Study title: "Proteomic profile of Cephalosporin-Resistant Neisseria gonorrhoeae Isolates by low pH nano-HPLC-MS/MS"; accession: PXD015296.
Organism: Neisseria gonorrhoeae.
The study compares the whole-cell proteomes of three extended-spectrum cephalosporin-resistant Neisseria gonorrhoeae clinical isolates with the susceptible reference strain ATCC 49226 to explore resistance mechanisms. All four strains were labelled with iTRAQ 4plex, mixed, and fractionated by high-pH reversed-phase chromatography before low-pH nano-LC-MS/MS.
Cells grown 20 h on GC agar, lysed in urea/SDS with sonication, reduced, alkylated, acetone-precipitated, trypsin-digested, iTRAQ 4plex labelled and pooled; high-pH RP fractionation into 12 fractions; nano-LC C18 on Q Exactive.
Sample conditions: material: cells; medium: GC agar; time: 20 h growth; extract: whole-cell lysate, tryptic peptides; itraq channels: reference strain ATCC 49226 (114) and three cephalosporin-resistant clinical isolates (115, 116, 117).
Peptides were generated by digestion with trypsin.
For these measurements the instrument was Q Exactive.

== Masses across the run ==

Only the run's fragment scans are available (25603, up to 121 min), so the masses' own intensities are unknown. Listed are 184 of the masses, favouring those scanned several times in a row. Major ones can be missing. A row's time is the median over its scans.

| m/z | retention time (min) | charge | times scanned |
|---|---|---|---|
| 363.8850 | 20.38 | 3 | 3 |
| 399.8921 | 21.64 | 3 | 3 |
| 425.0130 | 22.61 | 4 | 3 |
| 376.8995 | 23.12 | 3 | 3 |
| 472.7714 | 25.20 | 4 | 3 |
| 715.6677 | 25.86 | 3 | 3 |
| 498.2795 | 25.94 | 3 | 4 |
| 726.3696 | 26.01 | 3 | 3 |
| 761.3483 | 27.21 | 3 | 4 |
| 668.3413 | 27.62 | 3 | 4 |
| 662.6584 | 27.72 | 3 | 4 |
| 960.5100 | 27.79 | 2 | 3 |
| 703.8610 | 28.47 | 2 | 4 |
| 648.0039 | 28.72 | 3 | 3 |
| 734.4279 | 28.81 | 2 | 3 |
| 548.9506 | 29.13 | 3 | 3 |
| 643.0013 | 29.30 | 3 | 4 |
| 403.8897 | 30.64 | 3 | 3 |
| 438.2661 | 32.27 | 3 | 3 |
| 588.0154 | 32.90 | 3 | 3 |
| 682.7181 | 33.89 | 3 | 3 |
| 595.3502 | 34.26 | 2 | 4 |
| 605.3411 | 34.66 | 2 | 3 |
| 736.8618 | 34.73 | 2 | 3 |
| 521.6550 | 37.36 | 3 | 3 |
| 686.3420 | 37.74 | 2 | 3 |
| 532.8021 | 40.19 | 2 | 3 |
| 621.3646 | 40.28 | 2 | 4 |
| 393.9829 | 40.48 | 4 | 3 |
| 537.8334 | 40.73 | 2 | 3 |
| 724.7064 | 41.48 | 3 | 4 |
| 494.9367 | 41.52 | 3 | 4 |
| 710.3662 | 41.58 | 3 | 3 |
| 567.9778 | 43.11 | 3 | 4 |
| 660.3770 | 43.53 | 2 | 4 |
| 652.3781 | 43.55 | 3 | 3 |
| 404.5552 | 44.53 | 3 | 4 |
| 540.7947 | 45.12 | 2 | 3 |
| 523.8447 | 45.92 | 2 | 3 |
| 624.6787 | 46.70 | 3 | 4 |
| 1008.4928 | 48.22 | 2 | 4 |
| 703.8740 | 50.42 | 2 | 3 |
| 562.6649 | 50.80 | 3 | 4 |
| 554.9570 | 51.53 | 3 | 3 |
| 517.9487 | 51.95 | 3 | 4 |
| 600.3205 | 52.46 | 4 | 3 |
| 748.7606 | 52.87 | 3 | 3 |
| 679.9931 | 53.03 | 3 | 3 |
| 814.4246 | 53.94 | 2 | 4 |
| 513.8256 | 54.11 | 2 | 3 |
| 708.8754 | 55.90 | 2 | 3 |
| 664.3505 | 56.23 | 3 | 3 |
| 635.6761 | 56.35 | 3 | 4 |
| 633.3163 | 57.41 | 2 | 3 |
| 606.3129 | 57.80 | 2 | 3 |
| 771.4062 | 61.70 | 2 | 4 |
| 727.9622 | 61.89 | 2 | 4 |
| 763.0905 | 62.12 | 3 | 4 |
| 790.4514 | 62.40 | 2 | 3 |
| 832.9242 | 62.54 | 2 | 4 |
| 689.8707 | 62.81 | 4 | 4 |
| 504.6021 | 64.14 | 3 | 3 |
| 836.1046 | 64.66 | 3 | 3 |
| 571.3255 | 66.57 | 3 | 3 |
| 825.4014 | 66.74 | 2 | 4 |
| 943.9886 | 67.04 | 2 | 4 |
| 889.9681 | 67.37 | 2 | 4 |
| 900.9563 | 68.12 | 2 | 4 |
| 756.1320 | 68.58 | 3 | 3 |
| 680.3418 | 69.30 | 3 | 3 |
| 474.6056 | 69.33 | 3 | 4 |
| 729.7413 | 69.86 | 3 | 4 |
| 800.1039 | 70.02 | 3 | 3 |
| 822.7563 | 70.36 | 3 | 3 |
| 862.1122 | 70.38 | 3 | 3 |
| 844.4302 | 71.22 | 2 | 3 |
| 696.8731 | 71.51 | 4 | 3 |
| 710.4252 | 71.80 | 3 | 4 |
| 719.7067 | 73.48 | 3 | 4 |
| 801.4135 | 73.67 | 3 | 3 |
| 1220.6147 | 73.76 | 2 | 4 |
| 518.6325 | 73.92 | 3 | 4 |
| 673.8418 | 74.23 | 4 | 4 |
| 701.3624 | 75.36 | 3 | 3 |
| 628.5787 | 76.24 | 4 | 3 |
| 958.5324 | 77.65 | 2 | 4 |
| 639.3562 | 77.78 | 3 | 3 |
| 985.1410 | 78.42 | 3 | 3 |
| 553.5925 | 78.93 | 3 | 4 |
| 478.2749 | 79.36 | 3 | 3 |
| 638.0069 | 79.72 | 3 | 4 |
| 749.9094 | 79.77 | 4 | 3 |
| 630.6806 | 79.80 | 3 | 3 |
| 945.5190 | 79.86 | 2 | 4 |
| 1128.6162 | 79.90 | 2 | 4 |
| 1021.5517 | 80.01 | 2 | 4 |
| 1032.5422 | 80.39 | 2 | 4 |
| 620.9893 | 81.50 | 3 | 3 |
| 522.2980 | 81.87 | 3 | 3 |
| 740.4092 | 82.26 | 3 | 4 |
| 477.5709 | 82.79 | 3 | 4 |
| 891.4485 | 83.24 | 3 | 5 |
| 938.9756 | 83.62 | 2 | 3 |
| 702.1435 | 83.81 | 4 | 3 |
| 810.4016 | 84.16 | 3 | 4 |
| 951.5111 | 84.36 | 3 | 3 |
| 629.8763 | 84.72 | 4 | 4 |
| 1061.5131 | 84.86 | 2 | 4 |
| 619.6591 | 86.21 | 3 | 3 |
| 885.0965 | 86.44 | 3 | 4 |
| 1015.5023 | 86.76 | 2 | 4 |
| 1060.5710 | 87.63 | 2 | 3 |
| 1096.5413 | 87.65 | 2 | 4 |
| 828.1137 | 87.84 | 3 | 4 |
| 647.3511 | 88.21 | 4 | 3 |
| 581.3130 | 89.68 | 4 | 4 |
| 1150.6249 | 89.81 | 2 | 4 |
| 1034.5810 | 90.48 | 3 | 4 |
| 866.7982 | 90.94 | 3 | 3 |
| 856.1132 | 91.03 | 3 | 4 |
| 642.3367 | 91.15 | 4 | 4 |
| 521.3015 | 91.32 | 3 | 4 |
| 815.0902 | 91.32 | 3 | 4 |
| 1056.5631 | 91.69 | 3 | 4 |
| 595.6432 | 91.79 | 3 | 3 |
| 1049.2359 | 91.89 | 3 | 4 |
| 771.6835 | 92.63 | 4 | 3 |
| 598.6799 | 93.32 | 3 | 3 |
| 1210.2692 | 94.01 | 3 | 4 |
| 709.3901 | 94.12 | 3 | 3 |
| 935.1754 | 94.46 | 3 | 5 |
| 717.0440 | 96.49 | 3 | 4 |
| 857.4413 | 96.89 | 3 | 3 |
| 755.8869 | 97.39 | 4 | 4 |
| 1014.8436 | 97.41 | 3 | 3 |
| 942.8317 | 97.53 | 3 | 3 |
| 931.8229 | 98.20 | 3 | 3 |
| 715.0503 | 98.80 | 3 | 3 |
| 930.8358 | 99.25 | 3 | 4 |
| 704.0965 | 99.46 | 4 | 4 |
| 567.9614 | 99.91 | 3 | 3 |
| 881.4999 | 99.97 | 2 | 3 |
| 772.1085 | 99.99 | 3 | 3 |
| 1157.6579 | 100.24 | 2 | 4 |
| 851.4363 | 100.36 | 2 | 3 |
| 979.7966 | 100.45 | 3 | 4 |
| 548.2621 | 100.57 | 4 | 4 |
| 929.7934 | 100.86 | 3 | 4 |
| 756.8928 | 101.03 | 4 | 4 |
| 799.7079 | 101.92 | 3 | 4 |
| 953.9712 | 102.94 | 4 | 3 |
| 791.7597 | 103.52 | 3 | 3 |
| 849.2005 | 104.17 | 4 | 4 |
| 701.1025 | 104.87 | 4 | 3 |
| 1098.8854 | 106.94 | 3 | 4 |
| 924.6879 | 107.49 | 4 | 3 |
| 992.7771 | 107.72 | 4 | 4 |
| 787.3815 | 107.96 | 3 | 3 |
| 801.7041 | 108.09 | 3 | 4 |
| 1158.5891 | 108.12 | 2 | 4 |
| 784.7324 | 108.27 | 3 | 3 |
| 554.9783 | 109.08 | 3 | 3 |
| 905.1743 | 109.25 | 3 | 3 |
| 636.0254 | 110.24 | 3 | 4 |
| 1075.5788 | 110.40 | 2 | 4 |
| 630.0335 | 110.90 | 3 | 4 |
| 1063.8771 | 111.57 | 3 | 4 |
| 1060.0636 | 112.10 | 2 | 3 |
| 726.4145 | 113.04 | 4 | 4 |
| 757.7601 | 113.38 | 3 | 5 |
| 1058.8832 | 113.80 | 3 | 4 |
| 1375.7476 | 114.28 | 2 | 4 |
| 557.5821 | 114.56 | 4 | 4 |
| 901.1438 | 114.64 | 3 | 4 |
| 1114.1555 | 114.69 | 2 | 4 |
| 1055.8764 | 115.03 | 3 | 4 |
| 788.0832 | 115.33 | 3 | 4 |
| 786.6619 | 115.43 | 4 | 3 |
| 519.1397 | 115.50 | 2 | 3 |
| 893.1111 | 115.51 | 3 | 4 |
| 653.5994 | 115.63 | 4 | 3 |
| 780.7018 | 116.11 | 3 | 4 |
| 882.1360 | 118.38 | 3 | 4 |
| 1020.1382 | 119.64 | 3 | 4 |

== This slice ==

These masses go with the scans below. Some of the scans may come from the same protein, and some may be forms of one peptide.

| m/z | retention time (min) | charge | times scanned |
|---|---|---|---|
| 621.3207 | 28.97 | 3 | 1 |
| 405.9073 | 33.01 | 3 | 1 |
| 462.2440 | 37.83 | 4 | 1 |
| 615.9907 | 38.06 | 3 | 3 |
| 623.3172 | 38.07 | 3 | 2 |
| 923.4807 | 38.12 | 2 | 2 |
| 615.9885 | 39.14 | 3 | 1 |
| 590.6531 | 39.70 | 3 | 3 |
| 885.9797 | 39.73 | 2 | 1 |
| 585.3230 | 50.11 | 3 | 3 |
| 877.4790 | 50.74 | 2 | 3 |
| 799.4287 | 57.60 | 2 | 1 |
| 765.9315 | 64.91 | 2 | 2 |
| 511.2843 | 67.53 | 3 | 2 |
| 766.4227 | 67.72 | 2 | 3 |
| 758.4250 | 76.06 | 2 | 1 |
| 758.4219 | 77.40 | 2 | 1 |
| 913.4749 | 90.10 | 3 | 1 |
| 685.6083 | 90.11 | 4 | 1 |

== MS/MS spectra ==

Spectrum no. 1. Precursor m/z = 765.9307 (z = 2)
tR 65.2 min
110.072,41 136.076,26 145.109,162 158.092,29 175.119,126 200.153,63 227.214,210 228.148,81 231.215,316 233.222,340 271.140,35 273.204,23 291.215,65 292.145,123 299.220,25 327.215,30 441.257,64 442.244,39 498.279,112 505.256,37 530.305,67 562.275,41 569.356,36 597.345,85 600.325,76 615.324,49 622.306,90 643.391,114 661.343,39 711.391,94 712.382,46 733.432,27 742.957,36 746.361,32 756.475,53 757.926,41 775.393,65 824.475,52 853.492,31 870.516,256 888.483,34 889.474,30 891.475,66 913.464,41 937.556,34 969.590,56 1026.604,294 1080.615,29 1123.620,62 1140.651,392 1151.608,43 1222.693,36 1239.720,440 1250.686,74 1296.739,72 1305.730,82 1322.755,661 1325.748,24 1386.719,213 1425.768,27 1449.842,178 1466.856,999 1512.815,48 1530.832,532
Matched peaks: 175.119 y1+, 530.305 y5+, 643.391 y6+, 756.475 y7+, 870.516 y8+, 969.590 y9+, 1026.604 y10+, 1140.651 y11+, 1239.720 y12+, 292.145 b1+, 505.256 b3+, 562.275 b4+, 661.343 b5+, 775.393 b6+, 888.483 b7+, 158.092 y1-NH3+, 327.215 y3-H2O+, 441.257 y4-H2O+, 442.244 y4-NH3+, 853.492 y8-NH3+, 1123.620 y11-NH3+, 1222.693 y12-NH3+, 498.279 b4-CH4SO+, 597.345 b5-CH4SO+, 711.391 b6-CH4SO+, 824.475 b7-CH4SO+, 937.556 b8-CH4SO+, 271.140 internal VNG, 145.109 intact tag
Candidates, best first:
* (+144.10)-M(+15.99)VNGVNILANAVR (confidence 99%)

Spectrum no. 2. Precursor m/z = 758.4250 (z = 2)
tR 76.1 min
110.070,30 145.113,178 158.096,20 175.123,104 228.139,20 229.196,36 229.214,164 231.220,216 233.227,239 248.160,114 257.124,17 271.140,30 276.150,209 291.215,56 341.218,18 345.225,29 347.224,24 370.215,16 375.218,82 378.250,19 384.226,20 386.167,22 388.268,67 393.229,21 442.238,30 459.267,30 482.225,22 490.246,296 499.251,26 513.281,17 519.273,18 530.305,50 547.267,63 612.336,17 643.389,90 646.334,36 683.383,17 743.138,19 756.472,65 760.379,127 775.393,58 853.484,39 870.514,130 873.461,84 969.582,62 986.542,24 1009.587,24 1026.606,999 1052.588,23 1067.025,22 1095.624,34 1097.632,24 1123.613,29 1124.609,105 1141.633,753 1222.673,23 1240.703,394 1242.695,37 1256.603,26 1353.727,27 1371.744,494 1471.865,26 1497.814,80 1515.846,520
Relative to scan 1, the neutral mass is about 15.01 Da lighter. Recurring here: that scan's y5+, y6+, y7+, y8+, y9+ and y10+. Moved by the same mass: that scan's b3+ to 490.246, b4+ to 547.267, b5+ to 646.334, b6+ to 760.379, b7+ to 873.461.
Matched peaks: 345.225 y3+, 459.267 y4+, 530.305 y5+, 643.389 y6+, 756.472 y7+, 870.514 y8+, 969.582 y9+, 1026.606 y10+, 1141.633 y11+, 1240.703 y12+, 276.150 b1+, 375.218 b2+, 490.246 b3+, 547.267 b4+, 646.334 b5+, 760.379 b6+, 873.461 b7+, 986.542 b8+, 442.238 y4-NH3+, 513.281 y5-NH3+, 853.484 y8-NH3+, 1009.587 y10-NH3+, 1124.609 y11-NH3+, 612.336 y12-NH3++, 347.224 a2+, 519.273 a4+, 1515.846 prec+, 257.124 internal ANA, 271.140 internal GVN, 341.218 internal NIL, 384.226 internal GVNI, 386.167 internal N(+0.98)GVN
Candidates, best first:
* (+144.10)-MVN(+0.98)GVNILANAVR (confidence 99%)

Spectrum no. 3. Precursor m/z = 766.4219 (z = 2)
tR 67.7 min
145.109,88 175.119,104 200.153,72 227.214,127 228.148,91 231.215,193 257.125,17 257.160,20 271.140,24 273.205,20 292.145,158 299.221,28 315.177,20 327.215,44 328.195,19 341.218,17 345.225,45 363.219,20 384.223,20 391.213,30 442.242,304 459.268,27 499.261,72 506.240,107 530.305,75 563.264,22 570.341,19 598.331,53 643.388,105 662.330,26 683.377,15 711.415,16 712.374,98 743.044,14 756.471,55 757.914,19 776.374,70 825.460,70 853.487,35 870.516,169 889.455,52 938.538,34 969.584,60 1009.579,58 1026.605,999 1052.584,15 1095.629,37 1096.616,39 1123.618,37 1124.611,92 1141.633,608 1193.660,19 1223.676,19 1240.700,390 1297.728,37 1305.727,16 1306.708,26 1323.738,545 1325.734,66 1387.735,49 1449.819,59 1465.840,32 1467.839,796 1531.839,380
Relative to scan 1, the neutral mass is about 0.98 Da heavier. Recurring here: that scan's b1+, y1+, y5+, y6+, y7+, y8+, y9+ and y10+. Moved by the same mass: scan 1's b3+ to 506.240, b4+ to 563.264, b5+ to 662.330, b6+ to 776.374, b7+ to 889.455.
Matched peaks: 175.119 y1+, 345.225 y3+, 459.268 y4+, 530.305 y5+, 643.388 y6+, 756.471 y7+, 870.516 y8+, 969.584 y9+, 1026.605 y10+, 1141.633 y11+, 1240.700 y12+, 292.145 b1+, 391.213 b2+, 506.240 b3+, 563.264 b4+, 662.330 b5+, 776.374 b6+, 889.455 b7+, 257.160 y2-NH3+, 327.215 y3-H2O+, 328.195 y3-NH3+, 442.242 y4-NH3+, 853.487 y8-NH3+, 1009.579 y10-NH3+, 1124.611 y11-NH3+, 1223.676 y12-NH3+, 499.261 b4-CH4SO+, 598.331 b5-CH4SO+, 712.374 b6-CH4SO+, 825.460 b7-CH4SO+, 938.538 b8-CH4SO+, 1123.618 b10-CH4SO+, 363.219 a2+, 757.914 prec-NH3++, 1531.839 prec+, 257.125 internal ANA, 271.140 internal GVN, 341.218 internal NIL, 384.223 internal GVNI, 145.109 intact tag
Candidates, best first:
* (+144.10)-M(+15.99)VN(+0.98)GVNILANAVR (confidence 99%)

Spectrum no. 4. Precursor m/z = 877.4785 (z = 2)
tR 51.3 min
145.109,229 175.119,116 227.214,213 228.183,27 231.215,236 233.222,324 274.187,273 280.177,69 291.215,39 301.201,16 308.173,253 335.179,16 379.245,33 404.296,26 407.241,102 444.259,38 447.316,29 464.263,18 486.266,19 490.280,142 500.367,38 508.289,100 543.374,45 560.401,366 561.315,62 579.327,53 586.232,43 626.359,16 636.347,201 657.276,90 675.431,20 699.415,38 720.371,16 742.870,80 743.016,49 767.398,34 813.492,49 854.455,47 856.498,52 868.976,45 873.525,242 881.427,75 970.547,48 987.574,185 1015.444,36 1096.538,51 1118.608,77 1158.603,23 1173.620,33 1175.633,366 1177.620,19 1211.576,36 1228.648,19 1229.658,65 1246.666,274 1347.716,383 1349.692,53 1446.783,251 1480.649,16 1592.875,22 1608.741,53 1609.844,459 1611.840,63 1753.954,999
Matched peaks: 175.119 y1+, 447.316 y2+, 560.401 y3+, 675.431 y4+, 873.525 y6+, 987.574 y7+, 1118.608 y8+, 1175.633 y9+, 1246.666 y10+, 1347.716 y11+, 1446.783 y12+, 308.173 b1+, 407.241 b2+, 508.289 b3+, 579.327 b4+, 636.347 b5+, 881.427 b7+, 543.374 y3-NH3+, 856.498 y6-NH3+, 970.547 y7-NH3+, 1158.603 y9-NH3+, 490.280 b3-H2O+, 561.315 b4-H2O+, 280.177 a1+, 379.245 a2+, 1753.954 prec+, 699.415 internal PTDLK(+144.10), 145.109 intact tag
Candidates, best first:
* (+144.10)-YVTAGMNPTDLK(+144.10)R (confidence 99%)

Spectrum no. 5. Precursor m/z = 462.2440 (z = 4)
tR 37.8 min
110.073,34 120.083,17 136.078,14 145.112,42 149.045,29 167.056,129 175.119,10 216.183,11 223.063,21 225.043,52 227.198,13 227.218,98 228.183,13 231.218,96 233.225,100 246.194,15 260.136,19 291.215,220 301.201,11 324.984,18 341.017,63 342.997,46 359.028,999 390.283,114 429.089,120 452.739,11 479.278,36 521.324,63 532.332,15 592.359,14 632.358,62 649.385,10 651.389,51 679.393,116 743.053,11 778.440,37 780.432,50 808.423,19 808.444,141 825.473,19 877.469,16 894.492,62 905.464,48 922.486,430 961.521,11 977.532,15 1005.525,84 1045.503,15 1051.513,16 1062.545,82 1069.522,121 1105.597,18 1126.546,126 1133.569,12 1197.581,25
Matched peaks: 291.215 y1+, 390.283 y2+, 521.324 y3+, 649.385 y4+, 260.136 b1+, 532.332 b2+, 808.444 b4+, 922.486 b5+, 1069.522 b6+, 1126.546 b7+, 1197.581 b8+, 632.358 y4-NH3+, 905.464 b5-NH3+, 452.739 b5-H2O++, 1005.525 b6-CH4SO+, 1051.513 b6-H2O+, 1062.545 b7-CH4SO+, 894.492 a5+, 120.083 F immonium
Candidates, best first:
* (+144.10)-DK(+144.10)FENM(+15.99)GAQMVK(+144.10) (confidence 99%)

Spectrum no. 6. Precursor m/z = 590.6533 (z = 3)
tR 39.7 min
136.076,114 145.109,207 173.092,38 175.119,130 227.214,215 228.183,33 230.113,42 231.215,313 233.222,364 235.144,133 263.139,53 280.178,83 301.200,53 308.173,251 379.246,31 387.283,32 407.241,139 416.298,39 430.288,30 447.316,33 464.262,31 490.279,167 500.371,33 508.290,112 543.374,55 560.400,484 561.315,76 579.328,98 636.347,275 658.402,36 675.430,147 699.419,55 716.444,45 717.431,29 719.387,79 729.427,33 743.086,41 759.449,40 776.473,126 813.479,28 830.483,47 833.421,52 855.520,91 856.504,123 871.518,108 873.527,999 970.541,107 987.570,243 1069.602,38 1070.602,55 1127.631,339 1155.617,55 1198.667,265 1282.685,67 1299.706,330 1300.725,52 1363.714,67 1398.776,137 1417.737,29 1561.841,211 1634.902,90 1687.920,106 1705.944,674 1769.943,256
Relative to scan 4, the neutral mass is about 16.00 Da heavier. The peaks in common include scan 4's b4+, b5+, y1+, y2+, y3+, y4+, y6+ and y7+. Shifted by that mass: scan 4's y11+ to 1363.714.
Matched peaks: 175.119 y1+, 447.316 y2+, 560.400 y3+, 675.430 y4+, 776.473 y5+, 873.527 y6+, 987.570 y7+, 1363.714 y11+, 308.173 b1+, 407.241 b2+, 508.290 b3+, 579.328 b4+, 636.347 b5+, 430.288 y2-NH3+, 543.374 y3-NH3+, 658.402 y4-NH3+, 759.449 y5-NH3+, 855.520 y6-H2O+, 856.504 y6-NH3+, 970.541 y7-NH3+, 1070.602 y8-CH4SO+, 1127.631 y9-CH4SO+, 1198.667 y10-CH4SO+, 1299.706 y11-CH4SO+, 1398.776 y12-CH4SO+, 490.279 b3-H2O+, 561.315 b4-H2O+, 719.387 b6-CH4SO+, 280.178 a1+, 379.246 a2+, 1769.943 prec+, 173.092 internal TA, 230.113 internal TAG, 699.419 internal PTDLK(+144.10), 136.076 Y immonium, 145.109 intact tag
Candidates, best first:
* (+144.10)-YVTAGM(+15.99)NPTDLK(+144.10)R (confidence 99%)

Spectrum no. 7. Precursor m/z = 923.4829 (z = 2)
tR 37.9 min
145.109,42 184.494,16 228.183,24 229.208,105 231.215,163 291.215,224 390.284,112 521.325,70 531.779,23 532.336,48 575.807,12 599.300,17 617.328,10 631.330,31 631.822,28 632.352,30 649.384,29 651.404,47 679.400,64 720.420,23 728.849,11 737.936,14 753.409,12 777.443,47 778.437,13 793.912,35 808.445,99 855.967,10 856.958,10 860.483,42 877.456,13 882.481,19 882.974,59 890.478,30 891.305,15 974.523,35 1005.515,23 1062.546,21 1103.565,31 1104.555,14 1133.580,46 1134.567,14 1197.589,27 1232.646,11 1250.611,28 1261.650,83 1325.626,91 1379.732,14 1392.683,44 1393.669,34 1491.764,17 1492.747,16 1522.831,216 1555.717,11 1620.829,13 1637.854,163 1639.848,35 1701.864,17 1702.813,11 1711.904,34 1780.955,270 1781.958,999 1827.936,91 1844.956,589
Same neutral mass as scan 5, at another charge and at about the same time. Recurring here: scan 5's b2+, b4+, b8+, y1+, y2+, y3+ and y4+.
Matched peaks: 291.215 y1+, 390.284 y2+, 521.325 y3+, 649.384 y4+, 720.420 y5+, 777.443 y6+, 793.912 y11++, 532.336 b2+, 679.400 b3+, 808.445 b4+, 1197.589 b8+, 599.300 b8++, 1325.626 b9+, 728.849 b10++, 632.352 y4-NH3+, 860.483 y7-CH4SO+, 974.523 y8-CH4SO+, 1103.565 y9-CH4SO+, 1522.831 y11-CH4SO+, 1062.546 b7-CH4SO+, 1133.580 b8-CH4SO+, 1261.650 b9-CH4SO+, 1392.683 b10-CH4SO+, 651.404 a3+, 145.109 intact tag
Candidates, best first:
* (+144.10)-DK(+144.10)FENM(+15.99)GAQMVK(+144.10) (confidence 99%)

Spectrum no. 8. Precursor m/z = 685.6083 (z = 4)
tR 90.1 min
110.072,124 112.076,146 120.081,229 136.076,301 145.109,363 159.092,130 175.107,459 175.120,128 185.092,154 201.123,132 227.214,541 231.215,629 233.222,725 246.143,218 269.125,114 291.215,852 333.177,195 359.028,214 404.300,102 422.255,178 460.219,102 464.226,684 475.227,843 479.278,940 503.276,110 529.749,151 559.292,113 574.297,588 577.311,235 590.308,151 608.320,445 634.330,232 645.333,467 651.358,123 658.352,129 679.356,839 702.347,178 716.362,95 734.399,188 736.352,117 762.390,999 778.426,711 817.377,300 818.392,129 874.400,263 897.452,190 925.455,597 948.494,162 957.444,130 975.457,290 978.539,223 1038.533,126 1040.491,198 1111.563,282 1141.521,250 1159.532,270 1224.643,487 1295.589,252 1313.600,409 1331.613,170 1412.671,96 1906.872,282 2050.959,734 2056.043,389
Matched peaks: 291.215 y1+, 422.255 y2+, 479.278 y3+, 608.320 y4+, 679.356 y5+, 778.426 y6+, 978.539 y8+, 475.227 b3+, 574.297 b4+, 645.333 b5+, 702.347 b6+, 817.377 b7+, 874.400 b8+, 975.457 b9+, 590.308 y4-H2O+, 1038.533 y20-H2O++, 957.444 b9-H2O+, 1159.532 b11-H2O+, 1331.613 b13-H2O+, 145.109 intact tag
Candidates, best first:
* (+144.10)-TNDVAGDGTTTATVLAQSIVAEGMK(+144.10) selected as M+1 (confidence 98%)

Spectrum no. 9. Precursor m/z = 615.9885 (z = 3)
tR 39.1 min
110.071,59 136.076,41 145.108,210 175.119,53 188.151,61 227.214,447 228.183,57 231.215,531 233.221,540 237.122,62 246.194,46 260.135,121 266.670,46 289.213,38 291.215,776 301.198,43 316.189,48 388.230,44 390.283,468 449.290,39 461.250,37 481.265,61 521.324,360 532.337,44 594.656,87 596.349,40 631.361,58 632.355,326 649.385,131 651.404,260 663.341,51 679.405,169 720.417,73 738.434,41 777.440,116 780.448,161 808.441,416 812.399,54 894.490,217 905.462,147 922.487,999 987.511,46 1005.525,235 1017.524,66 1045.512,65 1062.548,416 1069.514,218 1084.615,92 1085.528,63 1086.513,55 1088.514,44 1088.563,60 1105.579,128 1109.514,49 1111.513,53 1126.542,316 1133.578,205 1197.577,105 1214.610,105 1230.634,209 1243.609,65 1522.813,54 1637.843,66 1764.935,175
The same neutral mass as scan 5, at another charge. The peaks in common include scan 5's b5+, b6+, b7+, b8+, y1+, y2+, y3+ and y4+.
Matched peaks: 291.215 y1+, 390.283 y2+, 521.324 y3+, 649.385 y4+, 720.417 y5+, 777.440 y6+, 260.135 b1+, 532.337 b2+, 266.670 b2++, 679.405 b3+, 808.441 b4+, 922.487 b5+, 1069.514 b6+, 1126.542 b7+, 1197.577 b8+, 632.355 y4-NH3+, 905.462 b5-NH3+, 1005.525 b6-CH4SO+, 1062.548 b7-CH4SO+, 1109.514 b7-NH3+, 1133.578 b8-CH4SO+, 651.404 a3+, 780.448 a4+, 894.490 a5+, 594.656 prec-CH4SO+++, 145.108 intact tag
Candidates, best first:
* (+144.10)-DK(+144.10)FENM(+15.99)GAQMVK(+144.10) (confidence 99%)

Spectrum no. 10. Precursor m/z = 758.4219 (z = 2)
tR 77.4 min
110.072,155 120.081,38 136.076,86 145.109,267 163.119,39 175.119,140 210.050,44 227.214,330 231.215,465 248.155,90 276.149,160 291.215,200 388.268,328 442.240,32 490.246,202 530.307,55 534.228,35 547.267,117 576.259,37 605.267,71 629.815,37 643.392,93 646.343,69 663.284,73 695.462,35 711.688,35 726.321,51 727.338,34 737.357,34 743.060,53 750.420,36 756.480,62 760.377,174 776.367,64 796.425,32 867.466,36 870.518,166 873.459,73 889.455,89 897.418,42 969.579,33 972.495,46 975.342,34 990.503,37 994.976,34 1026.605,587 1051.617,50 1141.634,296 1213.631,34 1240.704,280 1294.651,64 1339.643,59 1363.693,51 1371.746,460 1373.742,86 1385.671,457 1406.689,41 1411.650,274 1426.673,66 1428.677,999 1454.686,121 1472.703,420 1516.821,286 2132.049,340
The same precursor as scan 2. Recurring here: that scan's y5+, y6+, y7+, y8+, y9+, y10+, y11+ and y12+.
Matched peaks: 175.119 y1+, 530.307 y5+, 643.392 y6+, 756.480 y7+, 870.518 y8+, 969.579 y9+, 1026.605 y10+, 1141.634 y11+, 1240.704 y12+, 276.149 b1+, 490.246 b3+, 547.267 b4+, 646.343 b5+, 760.377 b6+, 873.459 b7+, 442.240 y4-NH3+, 248.155 a1+, 145.109 intact tag
Candidates, best first:
* (+144.10)-MVN(+0.98)GVNILANAVR (confidence 99%)

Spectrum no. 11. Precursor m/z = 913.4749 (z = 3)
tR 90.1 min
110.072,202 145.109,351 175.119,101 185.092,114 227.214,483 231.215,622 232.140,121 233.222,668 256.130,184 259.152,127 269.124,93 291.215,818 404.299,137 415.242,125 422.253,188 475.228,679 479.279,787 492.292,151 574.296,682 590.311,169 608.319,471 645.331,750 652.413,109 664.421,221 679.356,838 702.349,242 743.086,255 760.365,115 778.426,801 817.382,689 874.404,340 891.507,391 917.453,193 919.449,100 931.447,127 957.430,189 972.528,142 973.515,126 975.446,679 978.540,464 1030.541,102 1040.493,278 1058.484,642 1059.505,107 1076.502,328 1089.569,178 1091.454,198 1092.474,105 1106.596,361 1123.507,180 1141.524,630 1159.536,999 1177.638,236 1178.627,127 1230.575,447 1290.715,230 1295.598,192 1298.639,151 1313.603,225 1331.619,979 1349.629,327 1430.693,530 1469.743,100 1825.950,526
Matched peaks: 291.215 y1+, 422.253 y2+, 479.279 y3+, 608.319 y4+, 679.356 y5+, 778.426 y6+, 891.507 y7+, 978.540 y8+, 1106.596 y9+, 1177.638 y10+, 1290.715 y11+, 475.228 b3+, 574.296 b4+, 645.331 b5+, 702.349 b6+, 817.382 b7+, 874.404 b8+, 975.446 b9+, 1076.502 b10+, 1349.629 b13+, 590.311 y4-H2O+, 1089.569 y9-NH3+, 957.430 b9-H2O+, 1058.484 b10-H2O+, 1159.536 b11-H2O+, 1230.575 b12-H2O+, 1331.619 b13-H2O+, 1430.693 b14-H2O+, 145.109 intact tag
Candidates, best first:
* (+144.10)-TNDVAGDGTTTATVLAQSIVAEGMK(+144.10) (confidence 99%)

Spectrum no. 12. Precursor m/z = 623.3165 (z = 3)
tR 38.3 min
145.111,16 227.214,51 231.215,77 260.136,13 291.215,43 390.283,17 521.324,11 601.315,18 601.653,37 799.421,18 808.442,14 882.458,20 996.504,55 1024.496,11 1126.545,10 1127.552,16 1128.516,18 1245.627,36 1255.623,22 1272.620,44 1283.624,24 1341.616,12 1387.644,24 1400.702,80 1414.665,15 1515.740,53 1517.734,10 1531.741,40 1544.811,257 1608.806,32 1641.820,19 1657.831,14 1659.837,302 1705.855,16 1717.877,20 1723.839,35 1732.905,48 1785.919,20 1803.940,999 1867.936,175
Matched peaks: nothing assigned
Candidates, best first: unassigned

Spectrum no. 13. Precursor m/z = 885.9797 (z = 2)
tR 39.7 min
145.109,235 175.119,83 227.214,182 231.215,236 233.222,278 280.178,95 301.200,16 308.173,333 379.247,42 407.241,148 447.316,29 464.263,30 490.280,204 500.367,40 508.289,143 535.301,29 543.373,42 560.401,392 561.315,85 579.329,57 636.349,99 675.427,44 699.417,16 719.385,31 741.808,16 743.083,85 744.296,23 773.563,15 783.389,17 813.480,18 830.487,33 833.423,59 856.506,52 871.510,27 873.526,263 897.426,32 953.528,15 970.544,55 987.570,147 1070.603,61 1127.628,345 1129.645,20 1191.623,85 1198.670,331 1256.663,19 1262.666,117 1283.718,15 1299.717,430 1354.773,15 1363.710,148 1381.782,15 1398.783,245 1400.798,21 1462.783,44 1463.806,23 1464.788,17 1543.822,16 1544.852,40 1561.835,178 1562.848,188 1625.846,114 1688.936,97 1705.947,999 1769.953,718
Matched peaks: 175.119 y1+, 447.316 y2+, 560.401 y3+, 675.427 y4+, 873.526 y6+, 987.570 y7+, 1191.623 y9+, 1262.666 y10+, 1363.710 y11+, 1462.783 y12+, 308.173 b1+, 407.241 b2+, 508.289 b3+, 579.329 b4+, 636.349 b5+, 783.389 b6+, 897.426 b7+, 543.373 y3-NH3+, 856.506 y6-NH3+, 970.544 y7-NH3+, 1070.603 y8-CH4SO+, 1127.628 y9-CH4SO+, 1198.670 y10-CH4SO+, 1299.717 y11-CH4SO+, 1398.783 y12-CH4SO+, 490.280 b3-H2O+, 561.315 b4-H2O+, 719.385 b6-CH4SO+, 833.423 b7-CH4SO+, 280.178 a1+, 379.247 a2+, 1769.953 prec+, 699.417 internal PTDLK(+144.10), 145.109 intact tag
Candidates, best first:
* (+144.10)-YVTAGM(+15.99)NPTDLK(+144.10)R selected as M+1 (confidence 99%)

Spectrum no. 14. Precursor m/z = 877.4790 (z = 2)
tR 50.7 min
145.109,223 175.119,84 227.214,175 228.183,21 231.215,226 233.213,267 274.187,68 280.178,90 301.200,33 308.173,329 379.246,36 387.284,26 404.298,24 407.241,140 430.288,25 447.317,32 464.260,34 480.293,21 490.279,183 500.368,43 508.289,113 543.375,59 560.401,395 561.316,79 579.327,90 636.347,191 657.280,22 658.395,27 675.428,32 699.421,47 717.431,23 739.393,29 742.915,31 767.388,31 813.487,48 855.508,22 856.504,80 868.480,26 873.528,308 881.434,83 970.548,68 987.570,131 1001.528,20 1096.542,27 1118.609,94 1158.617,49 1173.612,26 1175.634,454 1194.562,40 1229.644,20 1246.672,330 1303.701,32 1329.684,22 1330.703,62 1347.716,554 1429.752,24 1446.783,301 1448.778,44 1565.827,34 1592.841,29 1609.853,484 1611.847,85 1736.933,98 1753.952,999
Same precursor as scan 4. Shared peaks include that scan's y4+, y6+, y7+, y8+, y9+, y10+, y11+ and y12+.
Matched peaks: 175.119 y1+, 447.317 y2+, 560.401 y3+, 675.428 y4+, 873.528 y6+, 987.570 y7+, 1118.609 y8+, 1175.634 y9+, 1246.672 y10+, 1347.716 y11+, 1446.783 y12+, 308.173 b1+, 407.241 b2+, 508.289 b3+, 579.327 b4+, 636.347 b5+, 767.388 b6+, 881.434 b7+, 1194.562 b10+, 430.288 y2-NH3+, 543.375 y3-NH3+, 658.395 y4-NH3+, 856.504 y6-NH3+, 970.548 y7-NH3+, 1158.617 y9-NH3+, 1229.644 y10-NH3+, 1330.703 y11-NH3+, 1429.752 y12-NH3+, 490.279 b3-H2O+, 561.316 b4-H2O+, 280.178 a1+, 379.246 a2+, 480.293 a3+, 739.393 a6+, 868.480 prec-H2O++, 1753.952 prec+, 699.421 internal PTDLK(+144.10), 145.109 intact tag
Candidates, best first:
* (+144.10)-YVTAGMNPTDLK(+144.10)R (confidence 99%)

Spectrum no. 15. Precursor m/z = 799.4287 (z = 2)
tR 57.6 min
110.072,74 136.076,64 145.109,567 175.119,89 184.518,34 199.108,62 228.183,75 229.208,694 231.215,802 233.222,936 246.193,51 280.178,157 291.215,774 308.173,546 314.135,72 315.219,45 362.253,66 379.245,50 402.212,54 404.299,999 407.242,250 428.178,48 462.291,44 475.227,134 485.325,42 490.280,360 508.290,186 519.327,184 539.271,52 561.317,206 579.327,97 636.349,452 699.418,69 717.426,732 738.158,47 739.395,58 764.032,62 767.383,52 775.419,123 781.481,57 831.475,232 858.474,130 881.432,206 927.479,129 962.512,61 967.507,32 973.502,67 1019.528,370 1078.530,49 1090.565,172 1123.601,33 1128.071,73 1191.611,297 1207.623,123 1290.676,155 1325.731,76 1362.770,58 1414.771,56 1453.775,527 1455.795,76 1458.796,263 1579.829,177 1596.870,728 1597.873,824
Relative to scan 4, the neutral mass is about 156.10 Da lighter. Shared peaks include that scan's b1+, b2+, b3+, b4+, b5+ and b7+. Shifted by that mass: that scan's y2+ to 291.215 (y1+ here), y3+ to 404.299 (y2+ here), y4+ to 519.327 (y3+ here), y6+ to 717.426 (y5+ here), y7+ to 831.475 (y6+ here).
Matched peaks: 291.215 y1+, 404.299 y2+, 519.327 y3+, 717.426 y5+, 831.475 y6+, 962.512 y7+, 1019.528 y8+, 1090.565 y9+, 1191.611 y10+, 1290.676 y11+, 308.173 b1+, 407.242 b2+, 508.290 b3+, 579.327 b4+, 636.349 b5+, 767.383 b6+, 881.432 b7+, 699.418 y5-H2O+, 490.280 b3-H2O+, 561.317 b4-H2O+, 280.178 a1+, 379.245 a2+, 739.395 a6+, 199.108 internal PT, 314.135 internal PTD, 428.178 internal NPTD, 136.076 Y immonium, 145.109 intact tag
Candidates, best first:
* (+144.10)-YVTAGMNPTDLK(+144.10) (confidence 99%)

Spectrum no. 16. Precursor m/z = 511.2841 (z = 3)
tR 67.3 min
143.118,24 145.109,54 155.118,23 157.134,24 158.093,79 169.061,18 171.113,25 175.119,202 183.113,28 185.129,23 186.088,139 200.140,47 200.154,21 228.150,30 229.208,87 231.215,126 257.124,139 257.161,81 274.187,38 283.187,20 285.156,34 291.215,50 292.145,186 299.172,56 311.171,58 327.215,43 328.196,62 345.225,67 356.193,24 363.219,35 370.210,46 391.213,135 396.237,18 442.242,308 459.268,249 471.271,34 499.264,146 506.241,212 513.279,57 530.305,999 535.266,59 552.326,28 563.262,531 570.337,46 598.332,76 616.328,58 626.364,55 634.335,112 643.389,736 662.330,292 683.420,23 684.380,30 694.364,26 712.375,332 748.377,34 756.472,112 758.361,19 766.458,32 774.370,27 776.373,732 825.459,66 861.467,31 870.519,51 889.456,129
The same neutral mass as scan 3, in a different charge state and at about the same time. Recurring here: that scan's b7+, y1+, y3+, y4+, y5+, y6+, y7+ and y8+.
Matched peaks: 175.119 y1+, 274.187 y2+, 345.225 y3+, 459.268 y4+, 530.305 y5+, 643.389 y6+, 756.472 y7+, 870.519 y8+, 292.145 b1+, 391.213 b2+, 506.241 b3+, 563.262 b4+, 662.330 b5+, 776.373 b6+, 889.456 b7+, 158.093 y1-NH3+, 257.161 y2-NH3+, 327.215 y3-H2O+, 328.196 y3-NH3+, 442.242 y4-NH3+, 513.279 y5-NH3+, 626.364 y6-NH3+, 499.264 b4-CH4SO+, 598.332 b5-CH4SO+, 712.375 b6-CH4SO+, 758.361 b6-H2O+, 825.459 b7-CH4SO+, 363.219 a2+, 535.266 a4+, 634.335 a5+, 748.377 a6+, 861.467 a7+, 143.118 internal AV-CO, 157.134 internal LA-CO, 171.113 internal AV, 185.129 internal LA, 186.088 internal AN, 257.124 internal ANA, 285.156 internal NAV, 299.172 internal LAN, 356.193 internal ANAV, 370.210 internal LANA, 145.109 intact tag
Candidates, best first:
* (+144.10)-M(+15.99)VN(+0.98)GVNILANAVR (confidence 99%)

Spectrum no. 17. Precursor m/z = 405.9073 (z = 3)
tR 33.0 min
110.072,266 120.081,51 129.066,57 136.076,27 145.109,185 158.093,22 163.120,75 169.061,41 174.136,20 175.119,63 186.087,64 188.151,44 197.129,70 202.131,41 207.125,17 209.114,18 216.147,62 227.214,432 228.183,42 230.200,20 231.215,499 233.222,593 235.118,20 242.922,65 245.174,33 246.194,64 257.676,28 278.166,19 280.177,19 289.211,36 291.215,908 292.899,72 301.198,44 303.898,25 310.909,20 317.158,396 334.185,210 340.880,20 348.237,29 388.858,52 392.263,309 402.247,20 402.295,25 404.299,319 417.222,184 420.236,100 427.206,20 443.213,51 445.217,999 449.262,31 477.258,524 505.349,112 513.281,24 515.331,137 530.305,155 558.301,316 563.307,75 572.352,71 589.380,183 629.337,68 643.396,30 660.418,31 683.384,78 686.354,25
Matched peaks: 291.215 y1+, 392.263 y2+, 505.349 y3+, 216.147 b1+, 420.236 b3+, 477.258 b4+, 188.151 a1+, 449.262 a4+, 110.072 H immonium, 120.081 F immonium, 145.109 intact tag
Candidates, best first:
* (+144.10)-AFGGPHITK(+144.10) (confidence 99%)
Probable co-eluting peptide: (+144.10)-GDQLAGQIK(+144.10) (3+, m/z 406.57): 317.158 b2+, 404.299 y2+, 445.217 b3+, 558.301 b4+, 589.380 y4+, 629.337 b5+, 660.418 y5+

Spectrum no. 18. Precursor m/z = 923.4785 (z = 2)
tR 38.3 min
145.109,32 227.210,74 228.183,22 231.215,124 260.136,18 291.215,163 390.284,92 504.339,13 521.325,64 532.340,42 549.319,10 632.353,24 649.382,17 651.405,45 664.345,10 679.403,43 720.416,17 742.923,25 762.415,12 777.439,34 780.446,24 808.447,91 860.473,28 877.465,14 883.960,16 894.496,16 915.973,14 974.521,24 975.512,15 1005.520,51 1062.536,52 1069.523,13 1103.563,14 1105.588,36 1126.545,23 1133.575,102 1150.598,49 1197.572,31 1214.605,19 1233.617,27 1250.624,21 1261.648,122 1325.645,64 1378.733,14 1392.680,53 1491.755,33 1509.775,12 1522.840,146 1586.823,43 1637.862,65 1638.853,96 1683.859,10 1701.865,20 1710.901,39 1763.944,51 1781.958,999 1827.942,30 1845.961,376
Same neutral mass as scan 9, at another charge. The peaks in common include scan 9's b7+, b8+, y1+, y2+, y3+, y4+, y5+ and y6+.
Matched peaks: 291.215 y1+, 390.284 y2+, 521.325 y3+, 649.382 y4+, 720.416 y5+, 777.439 y6+, 1586.823 y11+, 260.136 b1+, 679.403 b3+, 808.447 b4+, 1069.523 b6+, 1126.545 b7+, 1197.572 b8+, 1325.645 b9+, 632.353 y4-NH3+, 860.473 y7-CH4SO+, 974.521 y8-CH4SO+, 1103.563 y9-CH4SO+, 1250.624 y10-CH4SO+, 1005.520 b6-CH4SO+, 1261.648 b9-CH4SO+, 1392.680 b10-CH4SO+, 1491.755 b11-CH4SO+, 504.339 a2+, 651.405 a3+, 780.446 a4+, 1845.961 prec+, 549.319 internal K(+144.10)FE, 145.109 intact tag
Candidates, best first:
* (+144.10)-DK(+144.10)FENM(+15.99)GAQMVK(+144.10) (confidence 99%)

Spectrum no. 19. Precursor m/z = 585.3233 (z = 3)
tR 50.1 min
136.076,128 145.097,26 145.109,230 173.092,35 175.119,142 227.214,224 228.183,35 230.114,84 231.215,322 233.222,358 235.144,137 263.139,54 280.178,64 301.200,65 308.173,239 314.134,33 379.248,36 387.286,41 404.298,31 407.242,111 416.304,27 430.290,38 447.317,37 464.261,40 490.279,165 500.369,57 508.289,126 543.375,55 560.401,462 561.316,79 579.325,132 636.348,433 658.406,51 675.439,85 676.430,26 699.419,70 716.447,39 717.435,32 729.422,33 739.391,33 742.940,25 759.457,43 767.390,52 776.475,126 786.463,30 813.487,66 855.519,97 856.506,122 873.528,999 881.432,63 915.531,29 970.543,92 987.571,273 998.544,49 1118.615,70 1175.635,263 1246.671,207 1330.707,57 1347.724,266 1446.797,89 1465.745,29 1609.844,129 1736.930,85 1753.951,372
Same neutral mass as scan 14, in a different charge state. The peaks in common include scan 14's y3+, y6+, y7+, y8+, y9+, y10+, y11+ and y12+.
Matched peaks: 175.119 y1+, 447.317 y2+, 560.401 y3+, 776.475 y5+, 873.528 y6+, 987.571 y7+, 1118.615 y8+, 1175.635 y9+, 1246.671 y10+, 1347.724 y11+, 1446.797 y12+, 308.173 b1+, 407.242 b2+, 508.289 b3+, 579.325 b4+, 636.348 b5+, 767.390 b6+, 881.432 b7+, 430.290 y2-NH3+, 543.375 y3-NH3+, 658.406 y4-NH3+, 759.457 y5-NH3+, 855.519 y6-H2O+, 856.506 y6-NH3+, 970.543 y7-NH3+, 490.279 b3-H2O+, 561.316 b4-H2O+, 280.178 a1+, 379.248 a2+, 739.391 a6+, 1753.951 prec+, 145.097 internal TA-CO, 173.092 internal TA, 230.114 internal TAG, 314.134 internal PTD, 699.419 internal PTDLK(+144.10), 136.076 Y immonium, 145.109 intact tag
Candidates, best first:
* (+144.10)-YVTAGMNPTDLK(+144.10)R (confidence 99%)

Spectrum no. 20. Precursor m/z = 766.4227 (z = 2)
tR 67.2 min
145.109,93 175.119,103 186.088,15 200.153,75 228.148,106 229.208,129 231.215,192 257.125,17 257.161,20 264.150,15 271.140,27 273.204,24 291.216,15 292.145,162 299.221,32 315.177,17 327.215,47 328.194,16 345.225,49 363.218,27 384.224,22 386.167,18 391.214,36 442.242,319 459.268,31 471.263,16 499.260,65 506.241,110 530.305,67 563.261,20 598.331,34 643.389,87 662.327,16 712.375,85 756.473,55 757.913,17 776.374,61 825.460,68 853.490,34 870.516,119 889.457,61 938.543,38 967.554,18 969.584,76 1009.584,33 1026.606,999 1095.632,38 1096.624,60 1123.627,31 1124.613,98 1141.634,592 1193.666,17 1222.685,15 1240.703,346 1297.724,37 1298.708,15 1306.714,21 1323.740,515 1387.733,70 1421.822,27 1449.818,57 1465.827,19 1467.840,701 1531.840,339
Same neutral mass as scan 16, in a different charge state and at about the same time. The peaks in common include that scan's b7+, y1+, y3+, y4+, y5+, y6+, y7+ and y8+.
Matched peaks: 175.119 y1+, 345.225 y3+, 459.268 y4+, 530.305 y5+, 643.389 y6+, 756.473 y7+, 870.516 y8+, 969.584 y9+, 1026.606 y10+, 1141.634 y11+, 1240.703 y12+, 292.145 b1+, 391.214 b2+, 506.241 b3+, 563.261 b4+, 662.327 b5+, 776.374 b6+, 889.457 b7+, 257.161 y2-NH3+, 327.215 y3-H2O+, 328.194 y3-NH3+, 442.242 y4-NH3+, 853.490 y8-NH3+, 1009.584 y10-NH3+, 1124.613 y11-NH3+, 499.260 b4-CH4SO+, 598.331 b5-CH4SO+, 712.375 b6-CH4SO+, 825.460 b7-CH4SO+, 938.543 b8-CH4SO+, 1123.627 b10-CH4SO+, 264.150 a1+, 363.218 a2+, 757.913 prec-NH3++, 1531.840 prec+, 186.088 internal AN, 257.125 internal ANA, 271.140 internal GVN, 384.224 internal GVNI, 386.167 internal N(+0.98)GVN, 145.109 intact tag
Candidates, best first:
* (+144.10)-M(+15.99)VN(+0.98)GVNILANAVR (confidence 99%)

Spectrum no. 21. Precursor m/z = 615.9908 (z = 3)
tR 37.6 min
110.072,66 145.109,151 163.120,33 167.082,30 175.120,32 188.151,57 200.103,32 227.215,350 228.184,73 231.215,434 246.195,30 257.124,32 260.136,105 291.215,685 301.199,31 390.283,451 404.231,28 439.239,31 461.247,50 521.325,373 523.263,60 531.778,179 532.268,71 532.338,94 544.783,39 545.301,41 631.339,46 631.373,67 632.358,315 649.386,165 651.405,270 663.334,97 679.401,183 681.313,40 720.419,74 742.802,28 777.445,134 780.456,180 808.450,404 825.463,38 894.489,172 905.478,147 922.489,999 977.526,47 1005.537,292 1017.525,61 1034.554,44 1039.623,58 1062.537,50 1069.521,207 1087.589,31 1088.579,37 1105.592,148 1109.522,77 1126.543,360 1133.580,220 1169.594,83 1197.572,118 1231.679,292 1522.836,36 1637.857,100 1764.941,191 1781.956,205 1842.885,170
Same neutral mass as scan 7, in a different charge state and at about the same time. Shared peaks include that scan's b4+, b8+, y1+, y2+, y3+, y4+, y5+ and y6+.
Matched peaks: 291.215 y1+, 390.283 y2+, 521.325 y3+, 649.386 y4+, 720.419 y5+, 777.445 y6+, 260.136 b1+, 532.338 b2+, 679.401 b3+, 808.450 b4+, 922.489 b5+, 1069.521 b6+, 1126.543 b7+, 1197.572 b8+, 663.334 b9++, 631.373 y4-H2O+, 632.358 y4-NH3+, 1522.836 y11-CH4SO+, 1109.522 b7-NH3+, 1133.580 b8-CH4SO+, 651.405 a3+, 780.456 a4+, 894.489 a5+, 1169.594 a8+, 200.103 internal AQ, 257.124 internal GAQ, 145.109 intact tag
Candidates, best first:
* (+144.10)-DK(+144.10)FENM(+15.99)GAQMVK(+144.10) (confidence 99%)

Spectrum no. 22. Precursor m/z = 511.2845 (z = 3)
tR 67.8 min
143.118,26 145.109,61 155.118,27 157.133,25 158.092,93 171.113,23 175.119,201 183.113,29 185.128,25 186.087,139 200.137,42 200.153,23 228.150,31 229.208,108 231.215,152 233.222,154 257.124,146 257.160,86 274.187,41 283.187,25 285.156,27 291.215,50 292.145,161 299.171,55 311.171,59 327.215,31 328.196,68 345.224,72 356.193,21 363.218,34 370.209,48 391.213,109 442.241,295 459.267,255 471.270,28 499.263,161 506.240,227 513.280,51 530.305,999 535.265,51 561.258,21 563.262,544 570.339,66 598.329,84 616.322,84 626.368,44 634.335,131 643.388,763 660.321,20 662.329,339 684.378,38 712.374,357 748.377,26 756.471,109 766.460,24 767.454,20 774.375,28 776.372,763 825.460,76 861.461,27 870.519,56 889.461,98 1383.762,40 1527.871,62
The same neutral mass as scan 20, at another charge. The peaks in common include scan 20's b7+, y1+, y3+, y4+, y5+, y6+, y7+ and y8+.
Matched peaks: 175.119 y1+, 274.187 y2+, 345.224 y3+, 459.267 y4+, 530.305 y5+, 643.388 y6+, 756.471 y7+, 870.519 y8+, 292.145 b1+, 391.213 b2+, 506.240 b3+, 563.262 b4+, 662.329 b5+, 776.372 b6+, 889.461 b7+, 158.092 y1-NH3+, 257.160 y2-NH3+, 327.215 y3-H2O+, 328.196 y3-NH3+, 442.241 y4-NH3+, 513.280 y5-NH3+, 626.368 y6-NH3+, 499.263 b4-CH4SO+, 598.329 b5-CH4SO+, 712.374 b6-CH4SO+, 825.460 b7-CH4SO+, 363.218 a2+, 535.265 a4+, 634.335 a5+, 748.377 a6+, 861.461 a7+, 143.118 internal AV-CO, 157.133 internal LA-CO, 171.113 internal AV, 185.128 internal LA, 186.087 internal AN, 257.124 internal ANA, 285.156 internal NAV, 299.171 internal LAN, 356.193 internal ANAV, 370.209 internal LANA, 145.109 intact tag
Candidates, best first:
* (+144.10)-M(+15.99)VN(+0.98)GVNILANAVR (confidence 99%)

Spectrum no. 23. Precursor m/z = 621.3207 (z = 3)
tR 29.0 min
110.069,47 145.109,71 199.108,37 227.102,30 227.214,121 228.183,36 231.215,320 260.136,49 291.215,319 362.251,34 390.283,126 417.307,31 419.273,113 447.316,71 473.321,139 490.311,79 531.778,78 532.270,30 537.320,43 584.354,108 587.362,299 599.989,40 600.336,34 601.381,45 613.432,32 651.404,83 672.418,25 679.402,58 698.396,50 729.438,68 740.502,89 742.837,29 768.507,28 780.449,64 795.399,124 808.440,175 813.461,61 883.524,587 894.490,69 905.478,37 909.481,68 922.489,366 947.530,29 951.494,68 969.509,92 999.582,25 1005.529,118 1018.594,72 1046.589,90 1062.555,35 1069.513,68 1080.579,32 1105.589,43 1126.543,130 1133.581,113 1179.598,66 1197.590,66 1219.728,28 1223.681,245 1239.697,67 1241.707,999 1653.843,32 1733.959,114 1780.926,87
Compared with scan 7, this peptide measures about 15.99 Da heavier. The peaks in common include that scan's b3+, b4+, b8+, y1+ and y2+. Moved by the same mass: that scan's y3+ to 537.320.
Matched peaks: 291.215 y1+, 390.283 y2+, 537.320 y3+, 260.136 b1+, 679.402 b3+, 808.440 b4+, 922.489 b5+, 1069.513 b6+, 1126.543 b7+, 1197.590 b8+, 473.321 y3-CH4SO+, 601.381 y4-CH4SO+, 672.418 y5-CH4SO+, 729.438 y6-CH4SO+, 1005.529 b6-CH4SO+, 1133.581 b8-CH4SO+, 651.404 a3+, 780.449 a4+, 894.490 a5+, 599.989 prec-CH4SO+++, 145.109 intact tag
Candidates, best first:
* (+144.10)-DK(+144.10)FENM(+15.99)GAQM(+15.99)VK(+144.10) (confidence 99%)

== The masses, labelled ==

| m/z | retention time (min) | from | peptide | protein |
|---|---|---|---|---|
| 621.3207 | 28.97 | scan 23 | (+144.10)-DK(+144.10)FENM(+15.99)GAQM(+15.99)VK(+144.10) | groEL |
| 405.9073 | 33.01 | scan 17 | (+144.10)-AFGGPHITK(+144.10) | groEL |
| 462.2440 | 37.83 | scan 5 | (+144.10)-DK(+144.10)FENM(+15.99)GAQMVK(+144.10) | groEL |
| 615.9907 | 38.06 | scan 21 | (+144.10)-DK(+144.10)FENM(+15.99)GAQMVK(+144.10) | groEL |
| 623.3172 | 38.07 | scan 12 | unassigned | - |
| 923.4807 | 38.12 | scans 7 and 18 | (+144.10)-DK(+144.10)FENM(+15.99)GAQMVK(+144.10) | groEL |
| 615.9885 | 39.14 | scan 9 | (+144.10)-DK(+144.10)FENM(+15.99)GAQMVK(+144.10) | groEL |
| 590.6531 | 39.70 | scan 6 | (+144.10)-YVTAGM(+15.99)NPTDLK(+144.10)R | groEL |
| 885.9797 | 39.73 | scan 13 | (+144.10)-YVTAGM(+15.99)NPTDLK(+144.10)R selected as M+1 | groEL |
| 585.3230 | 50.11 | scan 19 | (+144.10)-YVTAGMNPTDLK(+144.10)R | groEL |
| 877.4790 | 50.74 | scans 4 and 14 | (+144.10)-YVTAGMNPTDLK(+144.10)R | groEL |
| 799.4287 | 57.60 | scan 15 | (+144.10)-YVTAGMNPTDLK(+144.10) | groEL |
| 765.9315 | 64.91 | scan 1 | (+144.10)-M(+15.99)VNGVNILANAVR | groEL |
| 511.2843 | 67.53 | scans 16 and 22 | (+144.10)-M(+15.99)VN(+0.98)GVNILANAVR | groEL |
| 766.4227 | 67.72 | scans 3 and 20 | (+144.10)-M(+15.99)VN(+0.98)GVNILANAVR | groEL |
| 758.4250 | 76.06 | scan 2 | (+144.10)-MVN(+0.98)GVNILANAVR | groEL |
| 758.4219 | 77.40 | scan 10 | (+144.10)-MVN(+0.98)GVNILANAVR | groEL |
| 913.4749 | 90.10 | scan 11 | (+144.10)-TNDVAGDGTTTATVLAQSIVAEGMK(+144.10) | groEL |
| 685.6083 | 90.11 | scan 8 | (+144.10)-TNDVAGDGTTTATVLAQSIVAEGMK(+144.10) selected as M+1 | groEL |

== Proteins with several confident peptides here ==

- Scans 1, 2, 3, 4, 5, 6, 7, 8, 9, 10, 11, 13, 14, 15, 16, 17, 18, 19, 20, 21, 22 and 23: 6 peptides of Chaperonin GroEL (groEL, Q5F541). These scans cover residues 16-28, 43-51, 64-75 and 81-118 of its 544 residues.